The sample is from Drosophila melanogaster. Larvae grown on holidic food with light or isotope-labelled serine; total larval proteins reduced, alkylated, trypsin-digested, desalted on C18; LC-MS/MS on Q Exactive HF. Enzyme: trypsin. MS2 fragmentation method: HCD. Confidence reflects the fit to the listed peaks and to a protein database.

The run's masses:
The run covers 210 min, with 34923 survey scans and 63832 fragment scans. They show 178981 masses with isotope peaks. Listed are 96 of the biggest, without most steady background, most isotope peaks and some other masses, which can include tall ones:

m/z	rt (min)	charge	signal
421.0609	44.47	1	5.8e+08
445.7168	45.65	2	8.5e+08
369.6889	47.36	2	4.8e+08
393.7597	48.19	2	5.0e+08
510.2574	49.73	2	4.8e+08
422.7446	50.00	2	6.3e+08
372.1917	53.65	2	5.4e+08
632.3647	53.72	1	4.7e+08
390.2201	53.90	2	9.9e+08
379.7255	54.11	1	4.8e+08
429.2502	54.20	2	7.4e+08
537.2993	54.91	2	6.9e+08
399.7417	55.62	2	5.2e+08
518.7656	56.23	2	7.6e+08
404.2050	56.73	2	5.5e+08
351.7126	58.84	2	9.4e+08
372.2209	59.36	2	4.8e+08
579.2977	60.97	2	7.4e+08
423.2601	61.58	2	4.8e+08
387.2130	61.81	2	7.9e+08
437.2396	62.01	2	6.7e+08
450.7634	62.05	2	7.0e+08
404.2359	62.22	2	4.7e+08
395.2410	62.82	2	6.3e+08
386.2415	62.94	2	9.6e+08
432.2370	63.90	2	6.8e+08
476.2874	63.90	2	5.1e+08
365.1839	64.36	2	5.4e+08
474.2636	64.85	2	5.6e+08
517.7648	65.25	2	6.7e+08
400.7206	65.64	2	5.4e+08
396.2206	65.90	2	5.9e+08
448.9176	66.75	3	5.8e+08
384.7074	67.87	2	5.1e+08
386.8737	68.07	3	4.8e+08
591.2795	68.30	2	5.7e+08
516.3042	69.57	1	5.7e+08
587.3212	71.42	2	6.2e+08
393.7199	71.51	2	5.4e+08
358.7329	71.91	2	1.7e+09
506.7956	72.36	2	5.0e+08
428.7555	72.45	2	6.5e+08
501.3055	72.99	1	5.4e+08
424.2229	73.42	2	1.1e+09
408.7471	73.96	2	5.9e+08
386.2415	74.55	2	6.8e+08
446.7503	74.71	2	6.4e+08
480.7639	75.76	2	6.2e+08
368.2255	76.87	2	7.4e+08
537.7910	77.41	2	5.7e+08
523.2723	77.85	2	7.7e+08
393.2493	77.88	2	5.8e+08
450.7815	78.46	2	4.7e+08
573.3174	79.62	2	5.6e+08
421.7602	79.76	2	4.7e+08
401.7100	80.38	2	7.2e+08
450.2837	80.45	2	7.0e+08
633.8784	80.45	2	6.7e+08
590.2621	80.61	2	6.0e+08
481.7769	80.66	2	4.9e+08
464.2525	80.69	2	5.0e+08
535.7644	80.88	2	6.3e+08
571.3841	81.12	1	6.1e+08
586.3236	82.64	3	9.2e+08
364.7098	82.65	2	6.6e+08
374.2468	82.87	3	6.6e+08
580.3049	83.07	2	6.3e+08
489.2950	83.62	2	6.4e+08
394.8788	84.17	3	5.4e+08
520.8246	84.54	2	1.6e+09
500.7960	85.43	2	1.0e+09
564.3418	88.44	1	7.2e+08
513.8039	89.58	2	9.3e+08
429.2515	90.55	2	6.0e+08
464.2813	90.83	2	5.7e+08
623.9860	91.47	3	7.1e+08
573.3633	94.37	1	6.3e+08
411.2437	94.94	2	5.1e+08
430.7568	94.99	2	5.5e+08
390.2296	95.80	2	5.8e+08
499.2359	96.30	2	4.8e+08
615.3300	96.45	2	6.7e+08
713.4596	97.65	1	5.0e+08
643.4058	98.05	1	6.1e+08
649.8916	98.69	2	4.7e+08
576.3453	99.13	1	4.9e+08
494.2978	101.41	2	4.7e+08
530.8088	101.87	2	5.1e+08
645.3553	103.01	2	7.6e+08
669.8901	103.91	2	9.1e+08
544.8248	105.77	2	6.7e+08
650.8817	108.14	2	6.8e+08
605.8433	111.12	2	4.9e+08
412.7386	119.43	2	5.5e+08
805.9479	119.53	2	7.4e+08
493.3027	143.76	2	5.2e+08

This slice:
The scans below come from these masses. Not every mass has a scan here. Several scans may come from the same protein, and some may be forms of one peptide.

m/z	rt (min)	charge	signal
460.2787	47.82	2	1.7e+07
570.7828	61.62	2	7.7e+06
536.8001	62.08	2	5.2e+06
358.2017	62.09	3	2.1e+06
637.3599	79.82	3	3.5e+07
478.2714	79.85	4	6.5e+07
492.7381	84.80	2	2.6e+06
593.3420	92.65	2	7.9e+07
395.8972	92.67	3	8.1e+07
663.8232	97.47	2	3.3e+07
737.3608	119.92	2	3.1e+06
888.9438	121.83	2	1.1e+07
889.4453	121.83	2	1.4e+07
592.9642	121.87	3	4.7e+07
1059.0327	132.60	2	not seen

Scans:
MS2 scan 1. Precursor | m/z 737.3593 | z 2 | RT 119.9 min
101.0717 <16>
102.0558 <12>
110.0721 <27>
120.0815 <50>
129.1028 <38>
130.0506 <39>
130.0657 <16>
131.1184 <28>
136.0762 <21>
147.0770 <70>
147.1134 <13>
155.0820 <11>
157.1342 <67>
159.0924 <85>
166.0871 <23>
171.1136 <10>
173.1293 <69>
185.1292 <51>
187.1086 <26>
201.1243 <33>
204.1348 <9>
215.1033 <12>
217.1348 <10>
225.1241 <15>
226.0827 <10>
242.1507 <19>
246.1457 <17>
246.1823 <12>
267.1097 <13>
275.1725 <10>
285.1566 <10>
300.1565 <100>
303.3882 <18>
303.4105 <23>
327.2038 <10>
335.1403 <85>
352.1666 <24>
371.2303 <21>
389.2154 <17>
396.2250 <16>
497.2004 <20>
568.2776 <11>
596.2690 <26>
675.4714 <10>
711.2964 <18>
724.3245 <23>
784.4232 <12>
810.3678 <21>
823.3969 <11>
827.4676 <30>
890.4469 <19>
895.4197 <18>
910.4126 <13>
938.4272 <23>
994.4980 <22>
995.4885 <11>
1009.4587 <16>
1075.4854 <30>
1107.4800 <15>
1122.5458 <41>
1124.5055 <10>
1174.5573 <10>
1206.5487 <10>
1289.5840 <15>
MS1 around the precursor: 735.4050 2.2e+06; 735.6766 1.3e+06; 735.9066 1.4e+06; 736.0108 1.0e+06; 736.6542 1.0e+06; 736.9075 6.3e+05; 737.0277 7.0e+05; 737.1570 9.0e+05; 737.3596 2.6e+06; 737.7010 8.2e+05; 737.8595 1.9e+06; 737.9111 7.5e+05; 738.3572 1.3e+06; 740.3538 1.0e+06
Identified fragments: 101.0717: Imm-Q, 102.0558: Imm-E, 110.0721: Imm-H, 120.0815: Imm-F, 157.1342: a2, 159.0924: Imm-W, 166.0871: y1, 185.1292: b2, 300.1565: b3, 352.1666: y2, 497.2004: internal TEEH, 895.4197: b8, 1075.4854: y8, 1122.5458: b10, 1174.5573: y9, 1289.5840: y10
Peptide: LADVTEEHVQWF
Probability: 0.99
From: 3-hydroxyisobutyryl-CoA hydrolase, mitochondrial (Hibch, Q86BP1)

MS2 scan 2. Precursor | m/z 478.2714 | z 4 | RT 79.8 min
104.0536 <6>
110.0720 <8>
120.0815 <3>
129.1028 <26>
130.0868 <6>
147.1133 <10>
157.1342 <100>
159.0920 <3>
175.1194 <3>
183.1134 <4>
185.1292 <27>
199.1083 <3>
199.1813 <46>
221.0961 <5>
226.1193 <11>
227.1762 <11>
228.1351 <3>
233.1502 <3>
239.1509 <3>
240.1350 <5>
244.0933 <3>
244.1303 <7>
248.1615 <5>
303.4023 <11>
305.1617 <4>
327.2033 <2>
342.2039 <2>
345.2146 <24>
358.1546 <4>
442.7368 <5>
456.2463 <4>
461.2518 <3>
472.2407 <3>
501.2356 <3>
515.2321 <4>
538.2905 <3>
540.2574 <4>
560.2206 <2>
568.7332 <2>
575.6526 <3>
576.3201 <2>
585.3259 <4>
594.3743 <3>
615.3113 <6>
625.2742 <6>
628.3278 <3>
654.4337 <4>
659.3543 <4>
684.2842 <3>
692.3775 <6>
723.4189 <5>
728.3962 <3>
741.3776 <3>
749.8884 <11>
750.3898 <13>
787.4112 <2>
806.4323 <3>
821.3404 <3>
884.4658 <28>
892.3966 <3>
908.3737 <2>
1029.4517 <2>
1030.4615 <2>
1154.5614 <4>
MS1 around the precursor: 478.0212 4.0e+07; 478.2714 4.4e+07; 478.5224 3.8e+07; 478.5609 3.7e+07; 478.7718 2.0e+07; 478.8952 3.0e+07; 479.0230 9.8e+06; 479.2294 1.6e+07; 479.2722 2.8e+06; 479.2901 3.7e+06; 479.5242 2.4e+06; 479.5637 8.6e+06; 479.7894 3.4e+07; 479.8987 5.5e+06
Identified fragments: 129.1028: y1-H2O, 130.0868: y1-NH3, 147.1133: y1, 157.1342: a2, 159.0920: Imm-W, 185.1292: b2, 199.1083: internal PT, 199.1813: internal LL-CO, 226.1193: internal PQ, 227.1762: internal LL, 228.1351: y4-H2O^2, 244.0933: internal DQ, 244.1303: internal DK, 248.1615: y2, 327.2033: y3-H2O, 342.2039: internal LID, 345.2146: y3, 442.7368: y7^2, 456.2463: y4-NH3, 472.2407: internal IDKD, 540.2574: internal PQWQ, 575.6526: y14^3, 628.3278: y10^2, 659.3543: y5, 692.3775: y11^2, 741.3776: y12-NH3^2, 749.8884: y12^2, 750.3898: y12^2 iso1, 787.4112: y6, 806.4323: y13^2, 884.4658: y7
Peptide: ALLIDKDQKPQWQPTK picked at isotope +1
Probability: 0.99
From: 3-hydroxyisobutyryl-CoA hydrolase, mitochondrial (Hibch, Q86BP1)

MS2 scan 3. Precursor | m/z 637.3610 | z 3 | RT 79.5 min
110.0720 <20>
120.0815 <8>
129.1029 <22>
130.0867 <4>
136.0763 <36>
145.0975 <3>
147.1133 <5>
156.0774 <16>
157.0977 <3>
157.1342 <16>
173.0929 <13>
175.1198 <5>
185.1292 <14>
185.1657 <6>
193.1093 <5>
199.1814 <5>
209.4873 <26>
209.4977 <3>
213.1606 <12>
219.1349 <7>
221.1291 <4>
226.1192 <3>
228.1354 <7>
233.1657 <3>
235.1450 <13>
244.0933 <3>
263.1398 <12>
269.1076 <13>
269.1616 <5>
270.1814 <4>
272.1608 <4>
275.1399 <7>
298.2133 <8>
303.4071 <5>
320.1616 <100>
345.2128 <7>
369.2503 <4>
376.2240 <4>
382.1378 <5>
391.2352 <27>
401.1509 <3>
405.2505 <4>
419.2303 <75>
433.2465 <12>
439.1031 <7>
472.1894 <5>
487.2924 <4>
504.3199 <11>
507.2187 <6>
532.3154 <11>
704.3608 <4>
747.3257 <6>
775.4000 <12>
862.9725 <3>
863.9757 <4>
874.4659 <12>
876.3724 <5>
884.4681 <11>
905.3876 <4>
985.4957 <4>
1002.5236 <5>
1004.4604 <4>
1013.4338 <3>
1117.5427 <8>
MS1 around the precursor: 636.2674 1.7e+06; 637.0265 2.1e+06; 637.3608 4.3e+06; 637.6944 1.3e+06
Identified fragments: 129.1029: y1-H2O, 130.0867: y1-NH3, 147.1133: y1, 157.1342: a2, 185.1292: b2, 228.1354: y4-H2O^2, 298.2133: b3, 345.2128: y3, 376.2240: b7-H2O^2, 862.9725: y14^2, 884.4681: y7
Peptide: ALLIDKDQKPQWQPTK picked at isotope +1
Probability: 0.55
From: 3-hydroxyisobutyryl-CoA hydrolase, mitochondrial (Hibch, Q86BP1), if the peptide is right

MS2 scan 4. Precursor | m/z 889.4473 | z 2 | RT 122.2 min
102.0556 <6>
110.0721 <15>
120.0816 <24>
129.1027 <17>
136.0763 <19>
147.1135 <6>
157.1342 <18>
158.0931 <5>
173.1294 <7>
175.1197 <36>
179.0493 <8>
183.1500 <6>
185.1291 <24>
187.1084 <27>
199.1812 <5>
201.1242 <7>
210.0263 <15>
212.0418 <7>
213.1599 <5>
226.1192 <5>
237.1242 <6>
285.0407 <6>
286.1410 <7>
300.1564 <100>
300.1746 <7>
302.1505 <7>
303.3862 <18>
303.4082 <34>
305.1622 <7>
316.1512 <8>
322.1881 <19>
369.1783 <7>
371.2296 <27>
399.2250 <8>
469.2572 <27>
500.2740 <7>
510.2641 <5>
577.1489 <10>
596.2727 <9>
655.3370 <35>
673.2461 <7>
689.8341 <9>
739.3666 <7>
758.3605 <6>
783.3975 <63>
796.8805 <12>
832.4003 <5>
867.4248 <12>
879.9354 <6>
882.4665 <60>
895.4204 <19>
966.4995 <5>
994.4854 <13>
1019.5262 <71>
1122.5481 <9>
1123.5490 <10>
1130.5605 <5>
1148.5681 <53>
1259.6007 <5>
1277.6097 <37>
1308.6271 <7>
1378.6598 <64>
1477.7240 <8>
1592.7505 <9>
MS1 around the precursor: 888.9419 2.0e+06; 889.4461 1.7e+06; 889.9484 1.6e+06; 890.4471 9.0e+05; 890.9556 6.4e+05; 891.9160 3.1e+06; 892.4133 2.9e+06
Identified fragments: 102.0556: Imm-E, 110.0721: Imm-H, 120.0816: Imm-F, 157.1342: a2, 158.0931: y1-NH3, 173.1294: internal VT-CO, 175.1197: y1, 185.1291: b2, 201.1242: internal VT, 286.1410: internal ADV, 300.1564: b3, 305.1622: y2-NH3, 316.1512: internal DVT, 322.1881: y2, 371.2296: a4, 399.2250: b4, 469.2572: y3, 500.2740: b5, 510.2641: y7^2, 655.3370: y4, 689.8341: y10^2, 739.3666: y11^2, 758.3605: b7, 783.3975: y5, 796.8805: y12^2, 832.4003: y13^2, 867.4248: a8, 879.9354: p-H2O^2, 882.4665: y6, 895.4204: b8, 966.4995: a9, 994.4854: b9, 1019.5262: y7, 1122.5481: b10, 1123.5490: b10 iso1, 1130.5605: y8-H2O, 1148.5681: y8, 1259.6007: y9-H2O, 1277.6097: y9, 1308.6271: b11, 1378.6598: y10, 1477.7240: y11, 1592.7505: y12
Peptide: LADVTEEHVQWFFR picked at isotope +1
Probability: 0.99
From: 3-hydroxyisobutyryl-CoA hydrolase, mitochondrial (Hibch, Q86BP1)

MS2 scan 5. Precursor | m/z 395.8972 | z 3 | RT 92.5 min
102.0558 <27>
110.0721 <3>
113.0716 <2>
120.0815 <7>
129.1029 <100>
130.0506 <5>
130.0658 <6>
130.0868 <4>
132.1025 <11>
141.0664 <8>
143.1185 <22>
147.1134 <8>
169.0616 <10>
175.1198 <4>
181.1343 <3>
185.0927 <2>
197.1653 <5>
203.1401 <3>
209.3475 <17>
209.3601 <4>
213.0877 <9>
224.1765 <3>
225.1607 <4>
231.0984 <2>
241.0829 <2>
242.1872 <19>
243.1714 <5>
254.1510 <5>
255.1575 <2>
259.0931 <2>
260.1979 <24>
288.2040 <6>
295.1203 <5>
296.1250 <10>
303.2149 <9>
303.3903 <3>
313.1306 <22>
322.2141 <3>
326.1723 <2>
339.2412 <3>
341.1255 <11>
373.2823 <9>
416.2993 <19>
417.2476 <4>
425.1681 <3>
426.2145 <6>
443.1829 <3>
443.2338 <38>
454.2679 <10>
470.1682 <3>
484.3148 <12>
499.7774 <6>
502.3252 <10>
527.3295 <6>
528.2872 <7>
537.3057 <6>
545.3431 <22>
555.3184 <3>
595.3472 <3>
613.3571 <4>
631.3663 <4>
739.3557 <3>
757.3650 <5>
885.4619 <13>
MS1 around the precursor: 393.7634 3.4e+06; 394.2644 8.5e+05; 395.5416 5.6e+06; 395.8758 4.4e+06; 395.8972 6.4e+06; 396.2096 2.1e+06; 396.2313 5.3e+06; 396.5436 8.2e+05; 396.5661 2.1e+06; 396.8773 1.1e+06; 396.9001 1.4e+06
Identified fragments: 102.0558: Imm-E, 132.1025: y1, 224.1765: b2-H2O, 225.1607: b2-NH3, 242.1872: b2, 243.1714: y2-NH3, 260.1979: y2, 322.2141: b3-NH3, 326.1723: internal LPD, 339.2412: b3, 373.2823: y3, 454.2679: b4, 484.3148: y4-H2O, 502.3252: y4, 537.3057: b5-H2O, 555.3184: b5, 613.3571: y5-H2O, 631.3663: y5
Peptide: KLPDTEELKL
Probability: 0.99
From: 3-hydroxyisobutyryl-CoA hydrolase, mitochondrial (Hibch, Q86BP1)

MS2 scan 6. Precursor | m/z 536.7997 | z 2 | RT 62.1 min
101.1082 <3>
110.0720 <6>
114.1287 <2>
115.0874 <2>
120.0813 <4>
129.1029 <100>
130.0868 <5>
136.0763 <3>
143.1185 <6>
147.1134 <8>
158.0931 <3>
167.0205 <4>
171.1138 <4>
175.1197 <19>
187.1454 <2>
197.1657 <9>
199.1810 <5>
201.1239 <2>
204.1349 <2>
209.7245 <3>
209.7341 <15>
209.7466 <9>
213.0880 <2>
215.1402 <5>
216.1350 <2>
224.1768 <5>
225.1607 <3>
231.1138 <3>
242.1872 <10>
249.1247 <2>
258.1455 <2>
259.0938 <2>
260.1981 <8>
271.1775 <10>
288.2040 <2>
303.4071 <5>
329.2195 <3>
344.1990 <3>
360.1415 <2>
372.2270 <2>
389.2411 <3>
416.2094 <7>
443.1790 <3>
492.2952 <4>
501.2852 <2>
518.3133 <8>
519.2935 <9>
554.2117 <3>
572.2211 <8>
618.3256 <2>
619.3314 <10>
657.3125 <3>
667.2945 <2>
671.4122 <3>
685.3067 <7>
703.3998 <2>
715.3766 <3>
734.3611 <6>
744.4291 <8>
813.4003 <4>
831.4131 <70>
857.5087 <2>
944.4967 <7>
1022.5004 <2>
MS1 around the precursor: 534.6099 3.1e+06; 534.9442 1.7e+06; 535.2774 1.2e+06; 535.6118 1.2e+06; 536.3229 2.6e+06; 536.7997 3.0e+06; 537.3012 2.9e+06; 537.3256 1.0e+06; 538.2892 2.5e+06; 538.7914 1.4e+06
Relative to scan 5, the neutral mass is about 113.08 Da lighter. Recurring here: that scan's b2. Moved by the same mass: that scan's y2 to 147.1134 (y1 here), y3 to 260.1981 (y2 here), y4 to 389.2411 (y3 here).
Identified fragments: 101.1082: a1, 129.1029: y1-H2O, 130.0868: y1-NH3, 147.1134: y1, 224.1768: b2-H2O, 225.1607: b2-NH3, 242.1872: b2, 260.1981: y2, 360.1415: internal TEE, 389.2411: y3, 416.2094: y7^2, 443.1790: internal PDTE, 572.2211: internal PDTEE, 619.3314: y5, 685.3067: internal PDTEEL, 734.3611: y6, 813.4003: b7, 831.4131: y7, 944.4967: y8
Peptide: KLPDTEELK
Probability: 0.99
From: 3-hydroxyisobutyryl-CoA hydrolase, mitochondrial (Hibch, Q86BP1)

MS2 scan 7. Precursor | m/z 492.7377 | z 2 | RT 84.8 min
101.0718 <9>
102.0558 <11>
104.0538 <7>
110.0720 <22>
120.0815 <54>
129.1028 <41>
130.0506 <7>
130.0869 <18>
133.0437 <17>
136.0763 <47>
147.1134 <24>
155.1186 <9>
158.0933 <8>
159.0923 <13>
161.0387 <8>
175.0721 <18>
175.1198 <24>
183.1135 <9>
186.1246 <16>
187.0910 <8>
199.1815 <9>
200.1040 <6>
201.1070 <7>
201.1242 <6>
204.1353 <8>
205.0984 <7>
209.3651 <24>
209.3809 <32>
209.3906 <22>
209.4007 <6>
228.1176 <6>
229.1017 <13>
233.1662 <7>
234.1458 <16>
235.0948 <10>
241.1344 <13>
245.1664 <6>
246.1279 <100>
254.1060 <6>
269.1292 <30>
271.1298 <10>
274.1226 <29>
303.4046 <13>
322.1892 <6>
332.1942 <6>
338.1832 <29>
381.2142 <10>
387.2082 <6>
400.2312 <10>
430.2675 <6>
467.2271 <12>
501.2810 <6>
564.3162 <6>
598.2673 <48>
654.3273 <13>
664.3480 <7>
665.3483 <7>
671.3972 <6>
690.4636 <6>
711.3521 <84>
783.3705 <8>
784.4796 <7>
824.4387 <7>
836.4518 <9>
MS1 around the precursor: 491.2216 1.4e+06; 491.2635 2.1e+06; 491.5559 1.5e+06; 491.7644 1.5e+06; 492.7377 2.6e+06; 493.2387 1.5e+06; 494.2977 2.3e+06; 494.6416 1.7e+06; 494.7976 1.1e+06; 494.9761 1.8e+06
Identified fragments: 102.0558: Imm-E, 104.0538: Imm-M, 133.0437: a1, 136.0763: Imm-Y, 158.0933: y1-NH3, 175.1198: y1, 246.1279: a2, 274.1226: b2, 338.1832: y2, 387.2082: b3, 467.2271: y3, 598.2673: y4, 711.3521: y5, 824.4387: y6
Peptide: C[Carbamidomethyl]LIMEYR
Probability: 0.99
From: 3-hydroxyisobutyryl-CoA hydrolase, mitochondrial (Hibch, Q86BP1)

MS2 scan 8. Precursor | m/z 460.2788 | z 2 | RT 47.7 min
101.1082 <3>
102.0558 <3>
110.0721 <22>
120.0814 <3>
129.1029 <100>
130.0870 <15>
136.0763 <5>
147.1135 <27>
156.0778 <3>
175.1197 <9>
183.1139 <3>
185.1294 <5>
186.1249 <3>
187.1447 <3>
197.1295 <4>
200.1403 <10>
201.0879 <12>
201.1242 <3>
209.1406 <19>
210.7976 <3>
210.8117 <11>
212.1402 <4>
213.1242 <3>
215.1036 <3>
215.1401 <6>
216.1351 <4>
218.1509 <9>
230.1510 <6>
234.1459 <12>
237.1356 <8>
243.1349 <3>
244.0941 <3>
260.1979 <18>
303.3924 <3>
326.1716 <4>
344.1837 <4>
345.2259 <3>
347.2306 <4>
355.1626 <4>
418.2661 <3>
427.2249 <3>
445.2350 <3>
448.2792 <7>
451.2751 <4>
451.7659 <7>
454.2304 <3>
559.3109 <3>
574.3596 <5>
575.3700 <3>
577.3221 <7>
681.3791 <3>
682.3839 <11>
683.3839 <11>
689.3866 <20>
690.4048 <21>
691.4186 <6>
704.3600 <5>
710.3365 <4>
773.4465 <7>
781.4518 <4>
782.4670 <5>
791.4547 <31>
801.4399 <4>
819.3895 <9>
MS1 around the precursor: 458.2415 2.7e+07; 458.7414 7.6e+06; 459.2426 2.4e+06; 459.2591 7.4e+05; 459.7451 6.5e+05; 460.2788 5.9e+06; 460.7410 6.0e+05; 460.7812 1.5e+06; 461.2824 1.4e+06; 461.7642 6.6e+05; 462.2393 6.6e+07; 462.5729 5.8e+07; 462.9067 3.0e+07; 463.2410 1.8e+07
Identified fragments: 101.1082: a1, 102.0558: Imm-E, 129.1029: y1-H2O, 130.0870: y1-NH3, 147.1135: y1, 212.1402: b2-H2O, 213.1242: b2-NH3, 216.1351: y2-H2O, 230.1510: b2, 234.1459: y2, 326.1716: internal TLE-H2O, 344.1837: internal TLE, 347.2306: y3, 445.2350: internal TLET, 448.2792: y4, 451.2751: p-H2O^2, 451.7659: p-NH3^2, 559.3109: y5-H2O, 577.3221: y5, 690.4048: y6, 773.4465: b7, 791.4547: y7
Peptide: KTLETLSK
Probability: 0.99
From: 3-hydroxyisobutyryl-CoA hydrolase, mitochondrial (Hibch, Q86BP1)

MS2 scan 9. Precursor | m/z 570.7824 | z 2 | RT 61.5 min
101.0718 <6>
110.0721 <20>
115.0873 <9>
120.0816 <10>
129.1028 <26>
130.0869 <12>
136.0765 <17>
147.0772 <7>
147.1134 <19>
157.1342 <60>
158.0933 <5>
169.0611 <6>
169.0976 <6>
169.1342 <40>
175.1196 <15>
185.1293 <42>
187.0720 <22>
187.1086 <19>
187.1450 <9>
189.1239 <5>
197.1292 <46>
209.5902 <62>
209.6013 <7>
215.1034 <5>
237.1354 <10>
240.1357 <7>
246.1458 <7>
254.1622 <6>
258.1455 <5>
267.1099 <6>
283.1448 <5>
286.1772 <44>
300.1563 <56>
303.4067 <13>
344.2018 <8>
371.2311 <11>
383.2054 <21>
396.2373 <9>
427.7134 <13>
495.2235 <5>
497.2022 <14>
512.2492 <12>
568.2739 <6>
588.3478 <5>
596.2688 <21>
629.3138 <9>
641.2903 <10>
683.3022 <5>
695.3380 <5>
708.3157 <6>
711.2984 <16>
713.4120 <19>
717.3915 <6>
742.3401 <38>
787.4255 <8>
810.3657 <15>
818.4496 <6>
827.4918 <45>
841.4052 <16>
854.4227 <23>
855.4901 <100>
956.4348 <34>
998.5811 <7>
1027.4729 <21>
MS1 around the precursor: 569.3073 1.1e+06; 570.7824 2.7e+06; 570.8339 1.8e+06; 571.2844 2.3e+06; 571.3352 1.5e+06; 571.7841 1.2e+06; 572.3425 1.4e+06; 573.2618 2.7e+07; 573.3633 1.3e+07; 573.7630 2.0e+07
Compared with scan 1, the neutral mass is about 333.15 Da lighter. Recurring here: that scan's b2 and b3. Moved by the same mass: scan 1's y8 to 742.3401 (y6 here), y9 to 841.4052 (y7 here), y10 to 956.4348 (y8 here).
Identified fragments: 101.0718: Imm-Q, 110.0721: Imm-H, 147.0772: y1, 157.1342: a2, 185.1293: b2, 246.1458: y2, 300.1563: b3, 383.2054: y3, 495.2235: y4-NH3, 497.2022: internal TEEH, 512.2492: y4, 629.3138: b6, 641.2903: y5, 742.3401: y6, 841.4052: y7, 956.4348: y8, 1027.4729: y9
Peptide: LADVTEEHVQ
Probability: 0.99
From: 3-hydroxyisobutyryl-CoA hydrolase, mitochondrial (Hibch, Q86BP1)

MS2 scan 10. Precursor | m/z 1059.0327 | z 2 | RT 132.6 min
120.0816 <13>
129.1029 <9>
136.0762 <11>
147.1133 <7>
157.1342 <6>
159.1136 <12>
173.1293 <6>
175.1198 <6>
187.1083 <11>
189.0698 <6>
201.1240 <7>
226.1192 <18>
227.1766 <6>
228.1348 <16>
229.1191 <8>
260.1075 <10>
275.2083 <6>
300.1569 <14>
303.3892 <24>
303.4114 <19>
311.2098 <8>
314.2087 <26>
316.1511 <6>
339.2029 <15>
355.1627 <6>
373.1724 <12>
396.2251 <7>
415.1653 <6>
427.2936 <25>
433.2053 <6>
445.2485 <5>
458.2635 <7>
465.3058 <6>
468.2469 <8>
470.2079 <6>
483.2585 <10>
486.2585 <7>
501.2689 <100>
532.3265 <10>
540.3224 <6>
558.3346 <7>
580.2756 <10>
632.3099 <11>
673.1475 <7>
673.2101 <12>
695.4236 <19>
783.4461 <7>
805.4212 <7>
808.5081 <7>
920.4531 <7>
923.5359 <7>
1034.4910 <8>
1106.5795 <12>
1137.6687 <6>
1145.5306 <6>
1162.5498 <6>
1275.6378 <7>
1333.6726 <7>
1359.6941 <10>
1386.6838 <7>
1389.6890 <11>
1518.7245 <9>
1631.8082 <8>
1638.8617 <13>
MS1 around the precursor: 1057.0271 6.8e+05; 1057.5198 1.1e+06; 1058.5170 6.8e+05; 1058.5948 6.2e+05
Identified fragments: 129.1029: y1-H2O, 147.1133: y1, 159.1136: a2, 187.1083: b2, 275.2083: y2, 300.1569: internal EGI, 316.1511: b3, 355.1627: b4-H2O, 373.1724: b4, 458.2635: a5, 468.2469: b5-H2O, 486.2585: b5, 532.3265: y4, 805.4212: y7, 920.4531: y8, 1034.4910: y9, 1145.5306: y10-NH3, 1162.5498: y10, 1275.6378: y11, 1389.6890: y12, 1518.7245: y13, 1631.8082: y14
Peptide: SVEGILENLQNDGSEWAKK
Probability: 0.99
From: 3-hydroxyisobutyryl-CoA hydrolase, mitochondrial (Hibch, Q86BP1)

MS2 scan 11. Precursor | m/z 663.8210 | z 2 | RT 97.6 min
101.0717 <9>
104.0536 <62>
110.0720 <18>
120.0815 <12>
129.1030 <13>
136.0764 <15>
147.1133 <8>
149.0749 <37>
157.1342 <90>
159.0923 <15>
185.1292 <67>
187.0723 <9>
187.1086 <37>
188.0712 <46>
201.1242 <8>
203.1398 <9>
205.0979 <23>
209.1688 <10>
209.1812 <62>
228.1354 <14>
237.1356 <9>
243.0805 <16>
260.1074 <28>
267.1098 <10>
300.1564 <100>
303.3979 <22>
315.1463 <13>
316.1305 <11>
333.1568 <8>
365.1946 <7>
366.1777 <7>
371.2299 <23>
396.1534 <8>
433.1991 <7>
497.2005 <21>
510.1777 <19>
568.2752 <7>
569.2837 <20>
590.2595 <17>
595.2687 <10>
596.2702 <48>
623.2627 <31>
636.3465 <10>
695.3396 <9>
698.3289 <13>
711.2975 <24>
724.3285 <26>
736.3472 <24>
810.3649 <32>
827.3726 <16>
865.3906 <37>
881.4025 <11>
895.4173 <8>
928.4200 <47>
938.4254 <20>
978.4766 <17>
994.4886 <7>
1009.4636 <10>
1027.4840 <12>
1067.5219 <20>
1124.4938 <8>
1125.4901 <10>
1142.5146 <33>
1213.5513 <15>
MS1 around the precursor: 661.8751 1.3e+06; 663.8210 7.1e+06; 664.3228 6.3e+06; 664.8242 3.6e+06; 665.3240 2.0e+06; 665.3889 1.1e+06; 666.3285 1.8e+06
Against scan 1, the neutral mass is about 147.08 Da lighter. Shared peaks include scan 1's b2, b3 and b8. Moved by the same mass: that scan's y8 to 928.4200 (y7 here), y9 to 1027.4840 (y8 here), y10 to 1142.5146 (y9 here).
Identified fragments: 101.0717: Imm-Q, 110.0720: Imm-H, 157.1342: a2, 159.0923: Imm-W, 185.1292: b2, 205.0979: y1, 300.1564: b3, 315.1463: y2-H2O, 316.1305: y2-NH3, 333.1568: y2, 365.1946: internal HVQ, 366.1777: internal EHV, 396.1534: internal EEH, 497.2005: internal TEEH, 569.2837: y4, 698.3289: y5, 827.3726: y6, 895.4173: b8, 928.4200: y7, 994.4886: b9, 1027.4840: y8, 1125.4901: y9-NH3, 1142.5146: y9, 1213.5513: y10
Peptide: LADVTEEHVQW
Probability: 0.99
From: 3-hydroxyisobutyryl-CoA hydrolase, mitochondrial (Hibch, Q86BP1)

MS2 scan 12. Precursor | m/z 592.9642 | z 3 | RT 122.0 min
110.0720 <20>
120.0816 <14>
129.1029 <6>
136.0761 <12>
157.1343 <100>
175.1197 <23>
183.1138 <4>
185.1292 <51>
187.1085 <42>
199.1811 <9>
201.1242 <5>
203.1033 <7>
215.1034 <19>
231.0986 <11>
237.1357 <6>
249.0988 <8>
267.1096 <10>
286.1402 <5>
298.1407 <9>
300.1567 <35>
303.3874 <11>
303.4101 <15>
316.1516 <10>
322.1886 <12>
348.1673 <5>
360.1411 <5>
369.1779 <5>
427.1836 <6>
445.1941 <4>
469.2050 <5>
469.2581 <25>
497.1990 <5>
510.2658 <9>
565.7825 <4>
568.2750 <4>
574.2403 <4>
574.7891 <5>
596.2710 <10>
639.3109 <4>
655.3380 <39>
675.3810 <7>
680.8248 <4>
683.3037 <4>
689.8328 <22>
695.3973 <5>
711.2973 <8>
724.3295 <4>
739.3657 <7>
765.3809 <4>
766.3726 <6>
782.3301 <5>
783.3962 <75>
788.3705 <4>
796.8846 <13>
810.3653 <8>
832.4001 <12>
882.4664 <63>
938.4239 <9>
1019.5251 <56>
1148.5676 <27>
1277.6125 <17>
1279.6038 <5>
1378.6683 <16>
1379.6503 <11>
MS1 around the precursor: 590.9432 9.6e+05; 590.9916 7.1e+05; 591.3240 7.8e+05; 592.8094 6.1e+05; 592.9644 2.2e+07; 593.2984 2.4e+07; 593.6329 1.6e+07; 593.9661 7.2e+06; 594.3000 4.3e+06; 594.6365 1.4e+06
Relative to scan 1, this peptide measures about 303.17 Da heavier. The peaks in common include that scan's b2 and b3. Shifted by that mass: that scan's y1 to 469.2581 (y3 here), y2 to 655.3380 (y4 here), y8 to 1378.6683 (y10 here).
Identified fragments: 110.0720: Imm-H, 120.0816: Imm-F, 157.1343: a2, 175.1197: y1, 183.1138: internal VT-H2O, 185.1292: b2, 187.1085: internal DV-CO, 201.1242: internal VT, 203.1033: internal TE-CO, 215.1034: internal DV, 231.0986: internal TE, 237.1357: internal HV, 249.0988: internal EH-H2O, 267.1096: internal EH, 286.1402: internal ADV, 298.1407: internal DVT-H2O, 300.1567: b3, 316.1516: internal DVT, 322.1886: y2, 360.1411: internal TEE, 445.1941: internal DVTE, 469.2581: y3, 497.1990: internal TEEH, 510.2658: y7^2, 565.7825: y8-H2O^2, 574.7891: y8^2, 639.3109: y9^2, 655.3380: y4, 680.8248: y10-H2O^2, 689.8328: y10^2, 739.3657: y11^2, 766.3726: y5-NH3, 783.3962: y5, 788.3705: y12-NH3^2, 796.8846: y12^2, 832.4001: y13^2, 882.4664: y6, 1019.5251: y7, 1148.5676: y8, 1277.6125: y9, 1378.6683: y10
Peptide: LADVTEEHVQWFFR
Probability: 0.99
From: 3-hydroxyisobutyryl-CoA hydrolase, mitochondrial (Hibch, Q86BP1)

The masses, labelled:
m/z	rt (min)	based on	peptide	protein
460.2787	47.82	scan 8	KTLETLSK	Hibch
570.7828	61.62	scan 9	LADVTEEHVQ	Hibch
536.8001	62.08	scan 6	KLPDTEELK	Hibch
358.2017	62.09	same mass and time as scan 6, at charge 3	KLPDTEELK	Hibch
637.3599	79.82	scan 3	ALLIDKDQKPQWQPTK picked at isotope +1 (uncertain)	Hibch, if the peptide is right
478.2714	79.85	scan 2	ALLIDKDQKPQWQPTK picked at isotope +1	Hibch
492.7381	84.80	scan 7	C[Carbamidomethyl]LIMEYR	Hibch
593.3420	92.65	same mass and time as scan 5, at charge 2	KLPDTEELKL	Hibch
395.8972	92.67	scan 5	KLPDTEELKL	Hibch
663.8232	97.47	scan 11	LADVTEEHVQW	Hibch
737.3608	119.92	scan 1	LADVTEEHVQWF	Hibch
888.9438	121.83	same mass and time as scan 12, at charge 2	LADVTEEHVQWFFR	Hibch
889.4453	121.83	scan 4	LADVTEEHVQWFFR picked at isotope +1	Hibch
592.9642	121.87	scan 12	LADVTEEHVQWFFR	Hibch
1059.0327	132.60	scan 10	SVEGILENLQNDGSEWAKK	Hibch

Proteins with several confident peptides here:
- Scans 1, 2, 4, 5, 6, 7, 8, 9, 10, 11 and 12: 10 peptides of 3-hydroxyisobutyryl-CoA hydrolase, mitochondrial (Hibch, Q86BP1). These scans cover residues 275-300, 324-330 and 347-386 of its 386 residues. Scan 3 may belong here too.